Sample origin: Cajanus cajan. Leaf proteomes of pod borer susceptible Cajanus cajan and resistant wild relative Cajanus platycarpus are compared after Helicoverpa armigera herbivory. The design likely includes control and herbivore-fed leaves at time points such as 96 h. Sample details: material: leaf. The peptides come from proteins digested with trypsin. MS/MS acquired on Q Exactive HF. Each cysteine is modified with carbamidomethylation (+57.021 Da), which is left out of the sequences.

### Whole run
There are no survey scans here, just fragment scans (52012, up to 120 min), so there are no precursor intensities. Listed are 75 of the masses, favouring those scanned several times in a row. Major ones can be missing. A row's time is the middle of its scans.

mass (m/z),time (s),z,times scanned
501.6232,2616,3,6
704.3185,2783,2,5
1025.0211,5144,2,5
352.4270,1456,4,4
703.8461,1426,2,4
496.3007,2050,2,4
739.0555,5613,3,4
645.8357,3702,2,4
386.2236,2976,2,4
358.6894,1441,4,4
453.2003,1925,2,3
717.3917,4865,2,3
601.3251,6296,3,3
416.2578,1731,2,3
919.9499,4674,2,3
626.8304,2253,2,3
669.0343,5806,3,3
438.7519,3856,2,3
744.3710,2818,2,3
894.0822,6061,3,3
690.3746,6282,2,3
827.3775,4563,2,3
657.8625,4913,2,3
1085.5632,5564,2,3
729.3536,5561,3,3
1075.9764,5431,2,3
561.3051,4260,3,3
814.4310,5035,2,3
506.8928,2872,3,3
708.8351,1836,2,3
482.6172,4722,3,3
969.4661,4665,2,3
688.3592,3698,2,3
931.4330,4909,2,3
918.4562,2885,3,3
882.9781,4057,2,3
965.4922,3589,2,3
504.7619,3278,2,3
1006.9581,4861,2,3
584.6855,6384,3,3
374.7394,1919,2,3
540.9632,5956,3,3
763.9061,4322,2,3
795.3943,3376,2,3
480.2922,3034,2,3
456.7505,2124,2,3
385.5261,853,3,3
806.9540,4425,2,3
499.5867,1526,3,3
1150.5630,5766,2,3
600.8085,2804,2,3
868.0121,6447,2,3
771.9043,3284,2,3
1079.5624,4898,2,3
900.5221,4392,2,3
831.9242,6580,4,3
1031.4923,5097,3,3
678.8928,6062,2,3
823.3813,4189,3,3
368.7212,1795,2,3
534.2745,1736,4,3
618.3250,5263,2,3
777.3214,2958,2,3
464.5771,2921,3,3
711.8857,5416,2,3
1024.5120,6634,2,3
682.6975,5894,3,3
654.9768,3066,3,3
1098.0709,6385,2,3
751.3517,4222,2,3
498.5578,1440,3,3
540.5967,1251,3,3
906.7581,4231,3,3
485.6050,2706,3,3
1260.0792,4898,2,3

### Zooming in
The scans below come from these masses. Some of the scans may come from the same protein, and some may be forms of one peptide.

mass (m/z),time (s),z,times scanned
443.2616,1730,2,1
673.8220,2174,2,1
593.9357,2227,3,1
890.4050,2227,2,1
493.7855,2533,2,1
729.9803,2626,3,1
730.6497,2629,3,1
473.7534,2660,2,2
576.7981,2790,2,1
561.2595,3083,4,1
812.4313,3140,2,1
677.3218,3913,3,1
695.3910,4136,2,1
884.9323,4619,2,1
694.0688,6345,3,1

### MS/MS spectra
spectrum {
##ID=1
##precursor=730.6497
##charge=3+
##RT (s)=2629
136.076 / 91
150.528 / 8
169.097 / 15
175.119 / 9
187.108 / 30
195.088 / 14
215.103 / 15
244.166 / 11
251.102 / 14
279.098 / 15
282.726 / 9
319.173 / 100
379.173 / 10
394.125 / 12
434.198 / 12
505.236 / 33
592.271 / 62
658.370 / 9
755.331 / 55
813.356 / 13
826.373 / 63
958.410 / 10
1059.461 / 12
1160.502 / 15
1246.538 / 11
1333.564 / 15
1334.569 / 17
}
Possible peptides: {"VDYDAPGHSSTTMAYSADGSR picked at isotope +2": 0.99}
Source protein: Vegetative incompatibility protein HET-E-1 (KK1_001950, A0A151SLK8)
Peak assignments:
  136.076 Imm-Y
  169.097 int AP
  175.119 y1
  187.108 a2
  195.088 int GH
  215.103 b2
  251.102 int YS
  279.098 int DY
  319.173 y3
  379.173 int PGHS
  394.125 int DYD
  434.198 y4
  505.236 y5
  592.271 y6
  755.331 y7
  826.373 y8
  1246.538 y12
  1333.564 y13
  1334.569 y13 isotope

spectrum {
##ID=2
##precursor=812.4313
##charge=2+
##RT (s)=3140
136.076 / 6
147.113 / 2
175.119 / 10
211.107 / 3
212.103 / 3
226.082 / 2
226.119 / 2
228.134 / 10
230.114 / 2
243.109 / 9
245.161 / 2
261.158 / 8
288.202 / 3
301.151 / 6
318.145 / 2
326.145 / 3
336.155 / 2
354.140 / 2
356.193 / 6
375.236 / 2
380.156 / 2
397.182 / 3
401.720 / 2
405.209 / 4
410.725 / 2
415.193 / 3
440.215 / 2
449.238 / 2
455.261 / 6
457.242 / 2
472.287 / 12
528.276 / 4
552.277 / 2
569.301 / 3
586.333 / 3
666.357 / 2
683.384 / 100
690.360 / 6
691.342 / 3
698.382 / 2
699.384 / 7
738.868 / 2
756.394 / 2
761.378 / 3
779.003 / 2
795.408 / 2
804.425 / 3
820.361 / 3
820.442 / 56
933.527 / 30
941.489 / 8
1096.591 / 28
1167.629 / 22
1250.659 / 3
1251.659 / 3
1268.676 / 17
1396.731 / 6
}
Possible peptides: {"INQTAYLHPNPSLR": 0.99}
Source protein: Vegetative incompatibility protein HET-E-1 (KK1_001950, A0A151SLK8)
Peak assignments:
  136.076 Imm-Y
  175.119 y1
  211.107 b2-NH3
  212.103 int PN
  228.134 b2
  230.114 int QT
  243.109 int NQ
  288.202 y2
  301.151 int QTA
  318.145 int TAY-H2O
  336.155 int TAY
  356.193 b3
  375.236 y3
  401.720 y7-H2O++
  410.725 y7++
  415.193 int NQTA
  440.215 b4-NH3
  449.238 int TAYL
  455.261 y4-NH3
  457.242 b4
  472.287 y4
  528.276 b5
  569.301 y5-NH3
  586.333 y5
  666.357 y6-NH3
  683.384 y6
  690.360 y12-NH3++
  691.342 b6
  804.425 b7
  820.442 y7
  933.527 y8
  941.489 b8
  1096.591 y9
  1167.629 y10
  1250.659 y11-H2O
  1251.659 y11-NH3
  1268.676 y11
  1396.731 y12

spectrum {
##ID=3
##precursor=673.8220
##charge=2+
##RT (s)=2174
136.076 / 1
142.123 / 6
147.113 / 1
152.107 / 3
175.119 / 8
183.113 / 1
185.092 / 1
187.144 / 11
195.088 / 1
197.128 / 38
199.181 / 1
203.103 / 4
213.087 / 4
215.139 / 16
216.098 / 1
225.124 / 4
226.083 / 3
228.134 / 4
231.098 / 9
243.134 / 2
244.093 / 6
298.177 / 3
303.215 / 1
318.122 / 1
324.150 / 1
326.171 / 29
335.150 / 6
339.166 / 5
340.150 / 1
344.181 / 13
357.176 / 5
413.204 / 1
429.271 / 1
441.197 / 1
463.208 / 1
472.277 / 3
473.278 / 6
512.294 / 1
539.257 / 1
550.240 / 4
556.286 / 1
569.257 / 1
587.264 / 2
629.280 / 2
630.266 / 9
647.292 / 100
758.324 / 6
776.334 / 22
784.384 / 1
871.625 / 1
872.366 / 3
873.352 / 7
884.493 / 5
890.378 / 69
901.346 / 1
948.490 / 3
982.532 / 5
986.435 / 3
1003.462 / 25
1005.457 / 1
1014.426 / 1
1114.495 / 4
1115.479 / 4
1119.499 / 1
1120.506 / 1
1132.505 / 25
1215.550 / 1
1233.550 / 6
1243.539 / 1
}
Possible peptides: {"LTEINEPSQCR": 0.99}
Source protein: Vegetative incompatibility protein HET-E-1 (KK1_001950, A0A151SLK8)
Peak assignments:
  175.119 y1
  185.092 int PS
  187.144 a2
  197.128 b2-H2O
  203.103 int TE-CO
  213.087 int TE-H2O
  215.139 b2
  216.098 int SQ
  225.124 int EI-H2O
  226.083 int NE-H2O
  228.134 int IN
  231.098 int TE
  243.134 int EI
  244.093 int NE
  318.122 y2-NH3
  324.150 y5++
  326.171 b3-H2O
  335.150 y2
  339.166 int EIN-H2O
  344.181 b3
  357.176 int EIN
  463.208 y3
  550.240 y4
  629.280 y5-H2O
  630.266 y5-NH3
  647.292 y5
  758.324 y6-H2O
  776.334 y6
  872.366 y7-H2O
  873.352 y7-NH3
  890.378 y7
  986.435 y8-NH3
  1003.462 y8
  1114.495 y9-H2O
  1115.479 y9-NH3
  1132.505 y9
  1215.550 y10-H2O
  1233.550 y10

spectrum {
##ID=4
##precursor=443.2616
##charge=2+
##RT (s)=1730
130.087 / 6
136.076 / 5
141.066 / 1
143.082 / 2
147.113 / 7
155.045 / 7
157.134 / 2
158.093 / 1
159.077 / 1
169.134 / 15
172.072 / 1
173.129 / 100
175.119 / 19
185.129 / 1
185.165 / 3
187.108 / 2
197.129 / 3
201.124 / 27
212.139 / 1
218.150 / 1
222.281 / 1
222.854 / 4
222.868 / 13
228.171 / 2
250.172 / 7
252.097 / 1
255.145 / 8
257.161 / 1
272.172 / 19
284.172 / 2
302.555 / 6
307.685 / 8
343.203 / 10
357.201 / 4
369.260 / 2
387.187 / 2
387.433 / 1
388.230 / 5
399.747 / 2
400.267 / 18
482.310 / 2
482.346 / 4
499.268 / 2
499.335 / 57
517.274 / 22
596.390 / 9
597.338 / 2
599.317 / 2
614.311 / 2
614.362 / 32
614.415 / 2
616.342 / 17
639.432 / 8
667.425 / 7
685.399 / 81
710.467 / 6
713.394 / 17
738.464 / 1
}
Possible peptides: {"SLADVKPR": 0.99}
Source protein: Vegetative incompatibility protein HET-E-1 (KK1_001950, A0A151SLK8)
Peak assignments:
  157.134 int LA-CO
  158.093 y1-NH3
  173.129 a2
  175.119 y1
  185.129 int LA
  201.124 b2
  228.171 int VK
  250.172 y4++
  255.145 y2-NH3
  272.172 y2
  343.203 y6++
  387.187 b4
  399.747 y7++
  400.267 y3
  482.310 y4-NH3
  499.335 y4
  597.338 y5-NH3
  685.399 y6
Likely also present: GNPVENVR/2 at m/z 442.73, with b2 172.072, y3 388.230, y4 517.274, y5 616.342, y6 713.394

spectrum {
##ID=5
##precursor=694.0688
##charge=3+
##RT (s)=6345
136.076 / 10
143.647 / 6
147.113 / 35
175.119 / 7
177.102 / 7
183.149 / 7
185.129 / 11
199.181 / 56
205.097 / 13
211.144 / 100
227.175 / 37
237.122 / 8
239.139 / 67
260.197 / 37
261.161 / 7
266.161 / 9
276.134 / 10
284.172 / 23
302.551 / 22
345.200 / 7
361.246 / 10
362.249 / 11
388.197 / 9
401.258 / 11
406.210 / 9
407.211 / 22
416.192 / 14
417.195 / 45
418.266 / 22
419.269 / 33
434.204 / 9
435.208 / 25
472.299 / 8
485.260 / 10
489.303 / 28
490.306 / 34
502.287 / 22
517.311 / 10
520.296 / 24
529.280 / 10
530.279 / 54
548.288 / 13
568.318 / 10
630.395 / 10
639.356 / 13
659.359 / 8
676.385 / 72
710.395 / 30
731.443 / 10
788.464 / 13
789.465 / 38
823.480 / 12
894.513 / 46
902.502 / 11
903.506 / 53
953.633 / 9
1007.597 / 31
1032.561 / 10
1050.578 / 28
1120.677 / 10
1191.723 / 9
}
Possible peptides: {"LIYTNQGVAILALAANAVHK": 0.99}
Source protein: Vegetative incompatibility protein HET-E-1 (KK1_001950, A0A151SLK8)
Peak assignments:
  136.076 Imm-Y
  147.113 y1
  199.181 a2
  227.175 b2
  266.161 y2-H2O
  284.172 y2
  362.249 a3
  568.318 y5
  639.356 y6
  710.395 y7
  823.480 y8
  894.513 y9
  1007.597 y10
  1120.677 y11
  1191.723 y12

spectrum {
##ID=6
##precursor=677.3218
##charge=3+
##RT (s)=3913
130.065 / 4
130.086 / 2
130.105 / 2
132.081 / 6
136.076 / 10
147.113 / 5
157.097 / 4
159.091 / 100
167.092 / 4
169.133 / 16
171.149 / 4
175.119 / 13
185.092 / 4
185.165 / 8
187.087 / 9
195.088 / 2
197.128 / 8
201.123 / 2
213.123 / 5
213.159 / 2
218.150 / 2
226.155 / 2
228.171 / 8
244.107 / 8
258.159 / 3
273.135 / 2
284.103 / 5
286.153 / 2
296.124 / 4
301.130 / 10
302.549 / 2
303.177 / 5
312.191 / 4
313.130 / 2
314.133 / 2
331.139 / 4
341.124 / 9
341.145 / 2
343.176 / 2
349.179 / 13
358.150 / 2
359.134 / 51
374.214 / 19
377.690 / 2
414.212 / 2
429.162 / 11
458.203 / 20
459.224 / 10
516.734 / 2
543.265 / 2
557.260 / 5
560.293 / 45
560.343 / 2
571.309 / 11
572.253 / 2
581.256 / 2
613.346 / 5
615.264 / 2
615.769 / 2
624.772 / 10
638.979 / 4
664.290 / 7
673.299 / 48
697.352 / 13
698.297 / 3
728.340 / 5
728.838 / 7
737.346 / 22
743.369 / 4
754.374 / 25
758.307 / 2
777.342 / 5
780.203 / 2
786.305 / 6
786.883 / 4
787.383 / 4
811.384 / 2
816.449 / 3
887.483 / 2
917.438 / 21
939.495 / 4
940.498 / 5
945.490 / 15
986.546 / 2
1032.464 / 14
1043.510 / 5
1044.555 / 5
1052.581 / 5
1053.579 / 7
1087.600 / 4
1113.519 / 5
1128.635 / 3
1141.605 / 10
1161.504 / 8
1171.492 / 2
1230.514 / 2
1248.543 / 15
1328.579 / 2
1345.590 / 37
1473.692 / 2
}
Possible peptides: {"DGWVVKPSEDYGHWAQR": 0.99}
Source protein: Early nodulin-like protein 2 (KK1_033939, A0A151RPU7)
Peak assignments:
  136.076 Imm-Y
  157.097 int PS-CO
  159.091 Imm-W
  167.092 int GH-CO
  175.119 y1
  185.092 int PS
  195.088 int GH
  226.155 int KP
  228.171 int VK
  244.107 int GW
  286.153 y2-NH3
  296.124 int PSE-H2O
  303.177 y2
  314.133 int PSE
  331.139 a3
  341.124 b3-H2O
  343.176 int GWV
  349.179 y5++
  358.150 int YGH
  359.134 b3
  374.214 y3
  377.690 y6++
  429.162 int PSED
  458.203 b4
  459.224 y7++
  516.734 y8++
  543.265 y4-NH3
  557.260 b10++
  560.293 y4
  572.253 y9-H2O++
  581.256 y9++
  615.769 y10-H2O++
  624.772 y10++
  638.979 y16+++
  664.290 y11-H2O++
  673.299 y11++
  697.352 y5
  728.340 y12-H2O++
  728.838 y12-NH3++
  737.346 y12++
  754.374 y6
  786.883 y13++
  787.383 y13++ isotope
  917.438 y7
  1032.464 y8
  1113.519 b10
  1161.504 y9
  1248.543 y10
  1345.590 y11
  1473.692 y12

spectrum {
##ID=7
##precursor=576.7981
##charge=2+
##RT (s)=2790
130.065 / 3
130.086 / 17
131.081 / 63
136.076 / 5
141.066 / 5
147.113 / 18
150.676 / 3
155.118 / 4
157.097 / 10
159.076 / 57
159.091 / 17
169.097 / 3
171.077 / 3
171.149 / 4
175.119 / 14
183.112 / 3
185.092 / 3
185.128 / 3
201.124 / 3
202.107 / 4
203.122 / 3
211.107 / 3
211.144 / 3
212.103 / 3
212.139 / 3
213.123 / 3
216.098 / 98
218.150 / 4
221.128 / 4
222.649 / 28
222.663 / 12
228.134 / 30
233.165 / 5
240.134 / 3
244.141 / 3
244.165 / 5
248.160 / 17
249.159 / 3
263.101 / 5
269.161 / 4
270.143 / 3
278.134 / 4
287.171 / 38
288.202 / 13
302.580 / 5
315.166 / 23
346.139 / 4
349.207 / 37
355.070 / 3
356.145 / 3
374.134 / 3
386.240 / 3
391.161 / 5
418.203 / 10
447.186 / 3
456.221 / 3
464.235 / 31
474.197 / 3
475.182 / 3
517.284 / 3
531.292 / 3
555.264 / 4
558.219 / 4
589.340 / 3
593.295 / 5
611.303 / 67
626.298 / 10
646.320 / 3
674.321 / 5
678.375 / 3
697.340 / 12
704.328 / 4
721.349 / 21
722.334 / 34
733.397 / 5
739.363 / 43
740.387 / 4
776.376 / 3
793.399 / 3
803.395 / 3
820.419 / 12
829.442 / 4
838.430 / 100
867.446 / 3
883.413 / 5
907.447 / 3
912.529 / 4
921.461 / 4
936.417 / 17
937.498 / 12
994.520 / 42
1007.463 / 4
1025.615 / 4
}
Possible peptides: {"SAGVVQFDTTK": 0.99}
Source protein: Vegetative incompatibility protein HET-E-1 (KK1_001950, A0A151SLK8)
Peak assignments:
  130.086 y1-NH3
  131.081 a2
  141.066 b2-H2O
  147.113 y1
  157.097 int GV
  159.076 b2
  216.098 b3
  228.134 int VQ
  248.160 y2
  263.101 int FD
  287.171 a4
  315.166 b4
  349.207 y3
  391.161 int QFD
  464.235 y4
  593.295 y5-H2O
  611.303 y5
  721.349 y6-H2O
  722.334 y6-NH3
  739.363 y6
  820.419 y7-H2O
  838.430 y7
  937.498 y8
  994.520 y9

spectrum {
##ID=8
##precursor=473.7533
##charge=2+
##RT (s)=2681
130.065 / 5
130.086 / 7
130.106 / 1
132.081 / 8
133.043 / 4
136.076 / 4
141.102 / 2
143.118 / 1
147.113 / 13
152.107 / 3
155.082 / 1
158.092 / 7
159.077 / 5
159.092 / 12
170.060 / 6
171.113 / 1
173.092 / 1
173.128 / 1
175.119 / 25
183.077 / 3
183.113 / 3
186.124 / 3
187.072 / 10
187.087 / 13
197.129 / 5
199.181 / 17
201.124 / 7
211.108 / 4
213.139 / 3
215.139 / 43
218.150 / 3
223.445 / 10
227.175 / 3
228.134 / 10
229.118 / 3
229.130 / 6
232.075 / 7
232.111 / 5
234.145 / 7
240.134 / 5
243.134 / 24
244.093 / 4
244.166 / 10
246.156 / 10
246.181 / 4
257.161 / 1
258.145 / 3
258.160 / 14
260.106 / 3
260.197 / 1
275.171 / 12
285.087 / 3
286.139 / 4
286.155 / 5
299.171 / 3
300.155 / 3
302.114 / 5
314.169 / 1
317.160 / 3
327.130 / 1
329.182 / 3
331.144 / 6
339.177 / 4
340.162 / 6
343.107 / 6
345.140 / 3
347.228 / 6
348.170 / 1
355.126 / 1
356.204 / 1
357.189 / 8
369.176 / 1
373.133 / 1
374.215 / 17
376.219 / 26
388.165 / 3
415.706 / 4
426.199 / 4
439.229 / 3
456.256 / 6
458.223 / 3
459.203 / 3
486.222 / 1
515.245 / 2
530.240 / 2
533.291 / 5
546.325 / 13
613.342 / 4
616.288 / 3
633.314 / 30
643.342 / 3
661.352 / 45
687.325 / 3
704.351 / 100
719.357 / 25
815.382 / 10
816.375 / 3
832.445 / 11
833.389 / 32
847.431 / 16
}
Possible peptides: {"VWDAVTGAK": 0.99}
Source protein: Vegetative incompatibility protein HET-E-1 (KK1_001950, A0A151SLK8)
Peak assignments:
  130.086 y1-NH3
  147.113 y1
  159.092 Imm-W
  201.124 y2-NH3
  218.150 y2
  257.161 y3-H2O
  258.145 y3-NH3
  258.160 a2
  275.171 y3
  286.139 int DAV
  286.155 b2
  329.182 int AVTG
  376.219 y4
  415.706 y8-NH3++
  546.325 y6
  643.342 y7-H2O
  661.352 y7
  847.431 y8

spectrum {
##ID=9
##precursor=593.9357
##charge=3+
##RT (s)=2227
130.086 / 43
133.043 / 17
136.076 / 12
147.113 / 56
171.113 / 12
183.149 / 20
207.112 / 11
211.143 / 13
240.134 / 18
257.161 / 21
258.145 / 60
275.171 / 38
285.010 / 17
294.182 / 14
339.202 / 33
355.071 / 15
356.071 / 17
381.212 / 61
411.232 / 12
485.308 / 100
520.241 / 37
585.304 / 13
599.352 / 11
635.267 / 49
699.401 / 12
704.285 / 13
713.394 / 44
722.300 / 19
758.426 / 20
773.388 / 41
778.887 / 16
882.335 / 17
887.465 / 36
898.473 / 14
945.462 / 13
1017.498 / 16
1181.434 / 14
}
Possible peptides: {"KEDFDSCNANNPIQK": 0.99}
Source protein: Early nodulin-like protein 2 (KK1_033939, A0A151RPU7)
Peak assignments:
  130.086 y1-NH3
  133.043 Imm-C(cam)
  147.113 y1
  183.149 int PI-CO
  211.143 int PI
  240.134 b2-H2O
  257.161 y2-H2O
  258.145 b2
  275.171 y2
  339.202 int PIQ
  485.308 y4
  520.241 b4
  599.352 y5
  635.267 b5
  704.285 b6-H2O
  713.394 y6
  722.300 b6
  882.335 b7
  898.473 y8

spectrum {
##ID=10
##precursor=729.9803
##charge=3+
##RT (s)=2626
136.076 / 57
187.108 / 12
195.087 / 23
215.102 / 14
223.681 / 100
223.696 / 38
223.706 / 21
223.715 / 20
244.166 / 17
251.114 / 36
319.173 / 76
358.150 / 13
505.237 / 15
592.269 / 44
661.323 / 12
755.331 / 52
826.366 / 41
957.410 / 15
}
Possible peptides: {"VDYDAPGHSSTTMAYSADGSR": 0.90}
Source protein: Vegetative incompatibility protein HET-E-1 (KK1_001950, A0A151SLK8)
Peak assignments:
  136.076 Imm-Y
  187.108 a2
  195.087 int GH
  215.102 b2
  319.173 y3
  505.237 y5
  592.269 y6
  755.331 y7
  826.366 y8
  957.410 y9

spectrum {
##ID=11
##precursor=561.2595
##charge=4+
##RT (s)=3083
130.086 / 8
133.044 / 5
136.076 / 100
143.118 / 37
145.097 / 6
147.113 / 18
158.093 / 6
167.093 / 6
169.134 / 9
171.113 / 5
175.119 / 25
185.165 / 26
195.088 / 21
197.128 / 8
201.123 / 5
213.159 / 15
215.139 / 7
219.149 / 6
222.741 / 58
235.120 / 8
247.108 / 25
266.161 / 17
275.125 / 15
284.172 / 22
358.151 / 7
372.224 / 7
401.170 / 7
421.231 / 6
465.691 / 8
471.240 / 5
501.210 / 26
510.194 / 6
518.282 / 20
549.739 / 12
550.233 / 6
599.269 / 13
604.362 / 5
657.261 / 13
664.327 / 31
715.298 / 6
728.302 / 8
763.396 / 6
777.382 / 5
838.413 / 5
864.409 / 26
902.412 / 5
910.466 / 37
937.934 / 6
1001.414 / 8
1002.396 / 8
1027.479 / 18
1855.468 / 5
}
Possible peptides: {"QYAFDGHEAPVYSVCPHHK": 0.90}
Source protein: Vegetative incompatibility protein HET-E-1 (KK1_001950, A0A151SLK8)
Peak assignments:
  130.086 y1-NH3
  133.044 Imm-C(cam)
  136.076 Imm-Y
  147.113 y1
  167.093 int GH-CO
  169.134 int PV-CO
  195.088 int GH
  197.128 int PV
  235.120 int PH
  266.161 y2-H2O
  275.125 int HH
  284.172 y2
  401.170 b7-H2O++
  421.231 y3
  465.691 b8-H2O++
  501.210 b9-H2O++
  518.282 y4
  549.739 b10-H2O++
  550.233 b10-NH3++
  599.269 b11-H2O++
  777.382 y6
  864.409 y7
  1001.414 b9-H2O
  1002.396 b9-NH3
  1027.479 y8

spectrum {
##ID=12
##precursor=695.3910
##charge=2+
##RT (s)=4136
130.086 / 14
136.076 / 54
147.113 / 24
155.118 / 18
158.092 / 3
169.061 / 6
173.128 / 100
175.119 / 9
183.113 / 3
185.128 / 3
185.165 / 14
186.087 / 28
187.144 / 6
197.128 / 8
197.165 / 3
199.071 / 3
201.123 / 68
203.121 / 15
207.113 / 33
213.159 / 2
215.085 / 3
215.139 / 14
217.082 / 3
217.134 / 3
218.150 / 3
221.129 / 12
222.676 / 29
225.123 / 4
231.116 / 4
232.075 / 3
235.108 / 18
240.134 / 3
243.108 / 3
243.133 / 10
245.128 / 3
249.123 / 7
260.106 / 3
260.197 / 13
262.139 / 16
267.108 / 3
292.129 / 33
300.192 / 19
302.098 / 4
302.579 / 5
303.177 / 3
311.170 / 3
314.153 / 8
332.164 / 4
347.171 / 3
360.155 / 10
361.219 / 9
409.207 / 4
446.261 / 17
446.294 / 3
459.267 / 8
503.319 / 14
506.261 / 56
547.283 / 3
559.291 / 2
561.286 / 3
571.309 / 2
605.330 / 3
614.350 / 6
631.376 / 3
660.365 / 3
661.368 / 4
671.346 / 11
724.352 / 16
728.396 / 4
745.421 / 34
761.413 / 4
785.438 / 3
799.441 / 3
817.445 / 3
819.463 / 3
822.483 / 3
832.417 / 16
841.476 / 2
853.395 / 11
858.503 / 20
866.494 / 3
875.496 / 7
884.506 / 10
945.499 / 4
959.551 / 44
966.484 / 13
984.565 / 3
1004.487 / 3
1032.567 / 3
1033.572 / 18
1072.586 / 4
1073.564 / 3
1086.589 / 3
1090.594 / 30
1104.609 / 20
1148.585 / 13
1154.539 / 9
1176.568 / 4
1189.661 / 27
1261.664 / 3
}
Possible peptides: {"TVVMTLNQGSLVK": 0.98}
Source protein: Vegetative incompatibility protein HET-E-1 (KK1_001950, A0A151SLK8)
Peak assignments:
  130.086 y1-NH3
  147.113 y1
  173.128 a2
  183.113 b2-H2O
  201.123 b2
  300.192 b3
  314.153 int VMT-H2O
  332.164 int VMT
  446.294 y4
  503.319 y5
  614.350 y6-NH3
  631.376 y6
  728.396 y7-NH3
  745.421 y7
  841.476 y8-NH3
  858.503 y8
  959.551 y9
  1072.586 y10-H2O
  1073.564 y10-NH3
  1090.594 y10
  1189.661 y11
Likely also present: YAGMLEYDGELK/2 at m/z 694.82, with b2 235.108, y2 260.197, b3 292.129, y4 446.261, y5 561.286, y6 724.352, y7 853.395, y8 966.484, y10 1154.539

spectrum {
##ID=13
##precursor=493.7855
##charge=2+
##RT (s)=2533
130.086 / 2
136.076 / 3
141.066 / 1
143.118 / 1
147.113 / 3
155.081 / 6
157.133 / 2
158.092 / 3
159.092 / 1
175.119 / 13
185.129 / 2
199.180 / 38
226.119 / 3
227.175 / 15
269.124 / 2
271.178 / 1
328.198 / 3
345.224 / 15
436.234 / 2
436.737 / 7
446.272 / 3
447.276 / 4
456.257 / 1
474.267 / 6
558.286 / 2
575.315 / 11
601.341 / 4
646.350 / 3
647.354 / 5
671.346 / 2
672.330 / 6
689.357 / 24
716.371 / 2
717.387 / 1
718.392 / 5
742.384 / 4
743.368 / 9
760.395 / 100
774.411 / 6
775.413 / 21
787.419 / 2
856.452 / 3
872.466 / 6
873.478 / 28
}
Possible peptides: {"ILANTEGIR": 0.99}
Source protein: Vegetative incompatibility protein HET-E-1 (KK1_001950, A0A151SLK8)
Peak assignments:
  157.133 int LA-CO
  158.092 y1-NH3
  175.119 y1
  185.129 int LA
  199.180 a2
  227.175 b2
  271.178 y2-NH3
  328.198 y3-NH3
  345.224 y3
  456.257 y4-H2O
  474.267 y4
  558.286 y5-NH3
  575.315 y5
  671.346 y6-H2O
  672.330 y6-NH3
  689.357 y6
  742.384 y7-H2O
  743.368 y7-NH3
  760.395 y7
  856.452 y8-NH3
  873.478 y8

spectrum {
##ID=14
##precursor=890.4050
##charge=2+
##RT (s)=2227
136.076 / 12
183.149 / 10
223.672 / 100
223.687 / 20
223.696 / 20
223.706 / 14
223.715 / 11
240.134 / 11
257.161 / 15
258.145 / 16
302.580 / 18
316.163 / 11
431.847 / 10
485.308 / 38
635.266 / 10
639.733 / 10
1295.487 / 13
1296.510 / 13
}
The same neutral mass as scan 9, in a different charge state and at about the same time. Shared peaks include that scan's b2, b5 and y4.
Possible peptides: {"KEDFDSCNANNPIQK": 0.60}
Source protein: Early nodulin-like protein 2 (KK1_033939, A0A151RPU7), if the peptide is right
Peak assignments:
  240.134 b2-H2O
  257.161 y2-H2O
  258.145 b2
  485.308 y4
  635.266 b5
  639.733 b11-NH3++
  1295.487 b11

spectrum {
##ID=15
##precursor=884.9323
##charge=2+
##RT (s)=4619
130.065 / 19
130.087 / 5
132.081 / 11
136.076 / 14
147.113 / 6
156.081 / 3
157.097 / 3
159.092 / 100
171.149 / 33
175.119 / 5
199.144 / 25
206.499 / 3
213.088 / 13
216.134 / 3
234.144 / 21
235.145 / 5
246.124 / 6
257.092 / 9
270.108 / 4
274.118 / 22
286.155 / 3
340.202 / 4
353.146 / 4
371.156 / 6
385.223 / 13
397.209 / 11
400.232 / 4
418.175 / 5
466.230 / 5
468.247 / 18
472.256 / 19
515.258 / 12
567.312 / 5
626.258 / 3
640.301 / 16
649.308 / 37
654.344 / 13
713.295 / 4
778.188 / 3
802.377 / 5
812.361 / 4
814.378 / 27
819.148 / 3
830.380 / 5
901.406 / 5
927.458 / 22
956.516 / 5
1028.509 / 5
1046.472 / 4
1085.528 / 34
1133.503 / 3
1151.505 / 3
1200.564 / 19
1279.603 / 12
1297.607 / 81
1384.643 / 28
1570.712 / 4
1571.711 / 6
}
Possible peptides: {"VVWSPDGTLCSVAYSK": 0.99}
Source protein: Vegetative incompatibility protein HET-E-1 (KK1_001950, A0A151SLK8)
Peak assignments:
  130.087 y1-NH3
  136.076 Imm-Y
  147.113 y1
  159.092 Imm-W
  171.149 a2
  199.144 b2
  213.088 int PD
  216.134 y2-H2O
  234.144 y2
  246.124 int WS-CO
  270.108 int PDG
  274.118 int WS
  286.155 int VW
  371.156 int PDGT
  385.223 b3
  397.209 y3
  418.175 int CSVA
  468.247 y4
  472.256 b4
  567.312 y5
  640.301 y12-H2O++
  649.308 y12++
  654.344 y6
  814.378 y7
  927.458 y8
  1028.509 y9
  1085.528 y10
  1200.564 y11
  1279.603 y12-H2O
  1297.607 y12
  1384.643 y13
  1570.712 y14
  1571.711 y14 isotope

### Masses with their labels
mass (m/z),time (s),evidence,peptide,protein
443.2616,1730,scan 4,SLADVKPR,Vegetative incompatibility protein HET-E-1 (A0A151SLK8)
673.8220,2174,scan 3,LTEINEPSQCR,Vegetative incompatibility protein HET-E-1 (A0A151SLK8)
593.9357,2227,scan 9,KEDFDSCNANNPIQK,Early nodulin-like protein 2 (A0A151RPU7)
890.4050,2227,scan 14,KEDFDSCNANNPIQK (uncertain),"Early nodulin-like protein 2 (A0A151RPU7), if the peptide is right"
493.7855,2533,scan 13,ILANTEGIR,Vegetative incompatibility protein HET-E-1 (A0A151SLK8)
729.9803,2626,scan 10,VDYDAPGHSSTTMAYSADGSR,Vegetative incompatibility protein HET-E-1 (A0A151SLK8)
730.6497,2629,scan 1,VDYDAPGHSSTTMAYSADGSR picked at isotope +2,Vegetative incompatibility protein HET-E-1 (A0A151SLK8)
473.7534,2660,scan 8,VWDAVTGAK,Vegetative incompatibility protein HET-E-1 (A0A151SLK8)
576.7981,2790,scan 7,SAGVVQFDTTK,Vegetative incompatibility protein HET-E-1 (A0A151SLK8)
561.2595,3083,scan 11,QYAFDGHEAPVYSVCPHHK,Vegetative incompatibility protein HET-E-1 (A0A151SLK8)
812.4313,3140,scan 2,INQTAYLHPNPSLR,Vegetative incompatibility protein HET-E-1 (A0A151SLK8)
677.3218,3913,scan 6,DGWVVKPSEDYGHWAQR,Early nodulin-like protein 2 (A0A151RPU7)
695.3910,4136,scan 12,TVVMTLNQGSLVK,Vegetative incompatibility protein HET-E-1 (A0A151SLK8)
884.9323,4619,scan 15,VVWSPDGTLCSVAYSK,Vegetative incompatibility protein HET-E-1 (A0A151SLK8)
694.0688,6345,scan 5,LIYTNQGVAILALAANAVHK,Vegetative incompatibility protein HET-E-1 (A0A151SLK8)

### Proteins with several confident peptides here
- Scans 1, 2, 3, 4, 5, 7, 8, 10, 11, 12, 13 and 15: 11 peptides of Vegetative incompatibility protein HET-E-1 (KK1_001950, A0A151SLK8). These scans cover residues 342-354, 418-433, 485-512, 539-559, 594-604, 662-670, 729-736, 750-760, 776-795 and 1051-1064 of its 1128 residues.
- Scans 6 and 9: 2 peptides of Early nodulin-like protein 2 (KK1_033939, A0A151RPU7). These scans cover residues 38-54 and 79-93 of its 190 residues. Scan 14 may belong here too.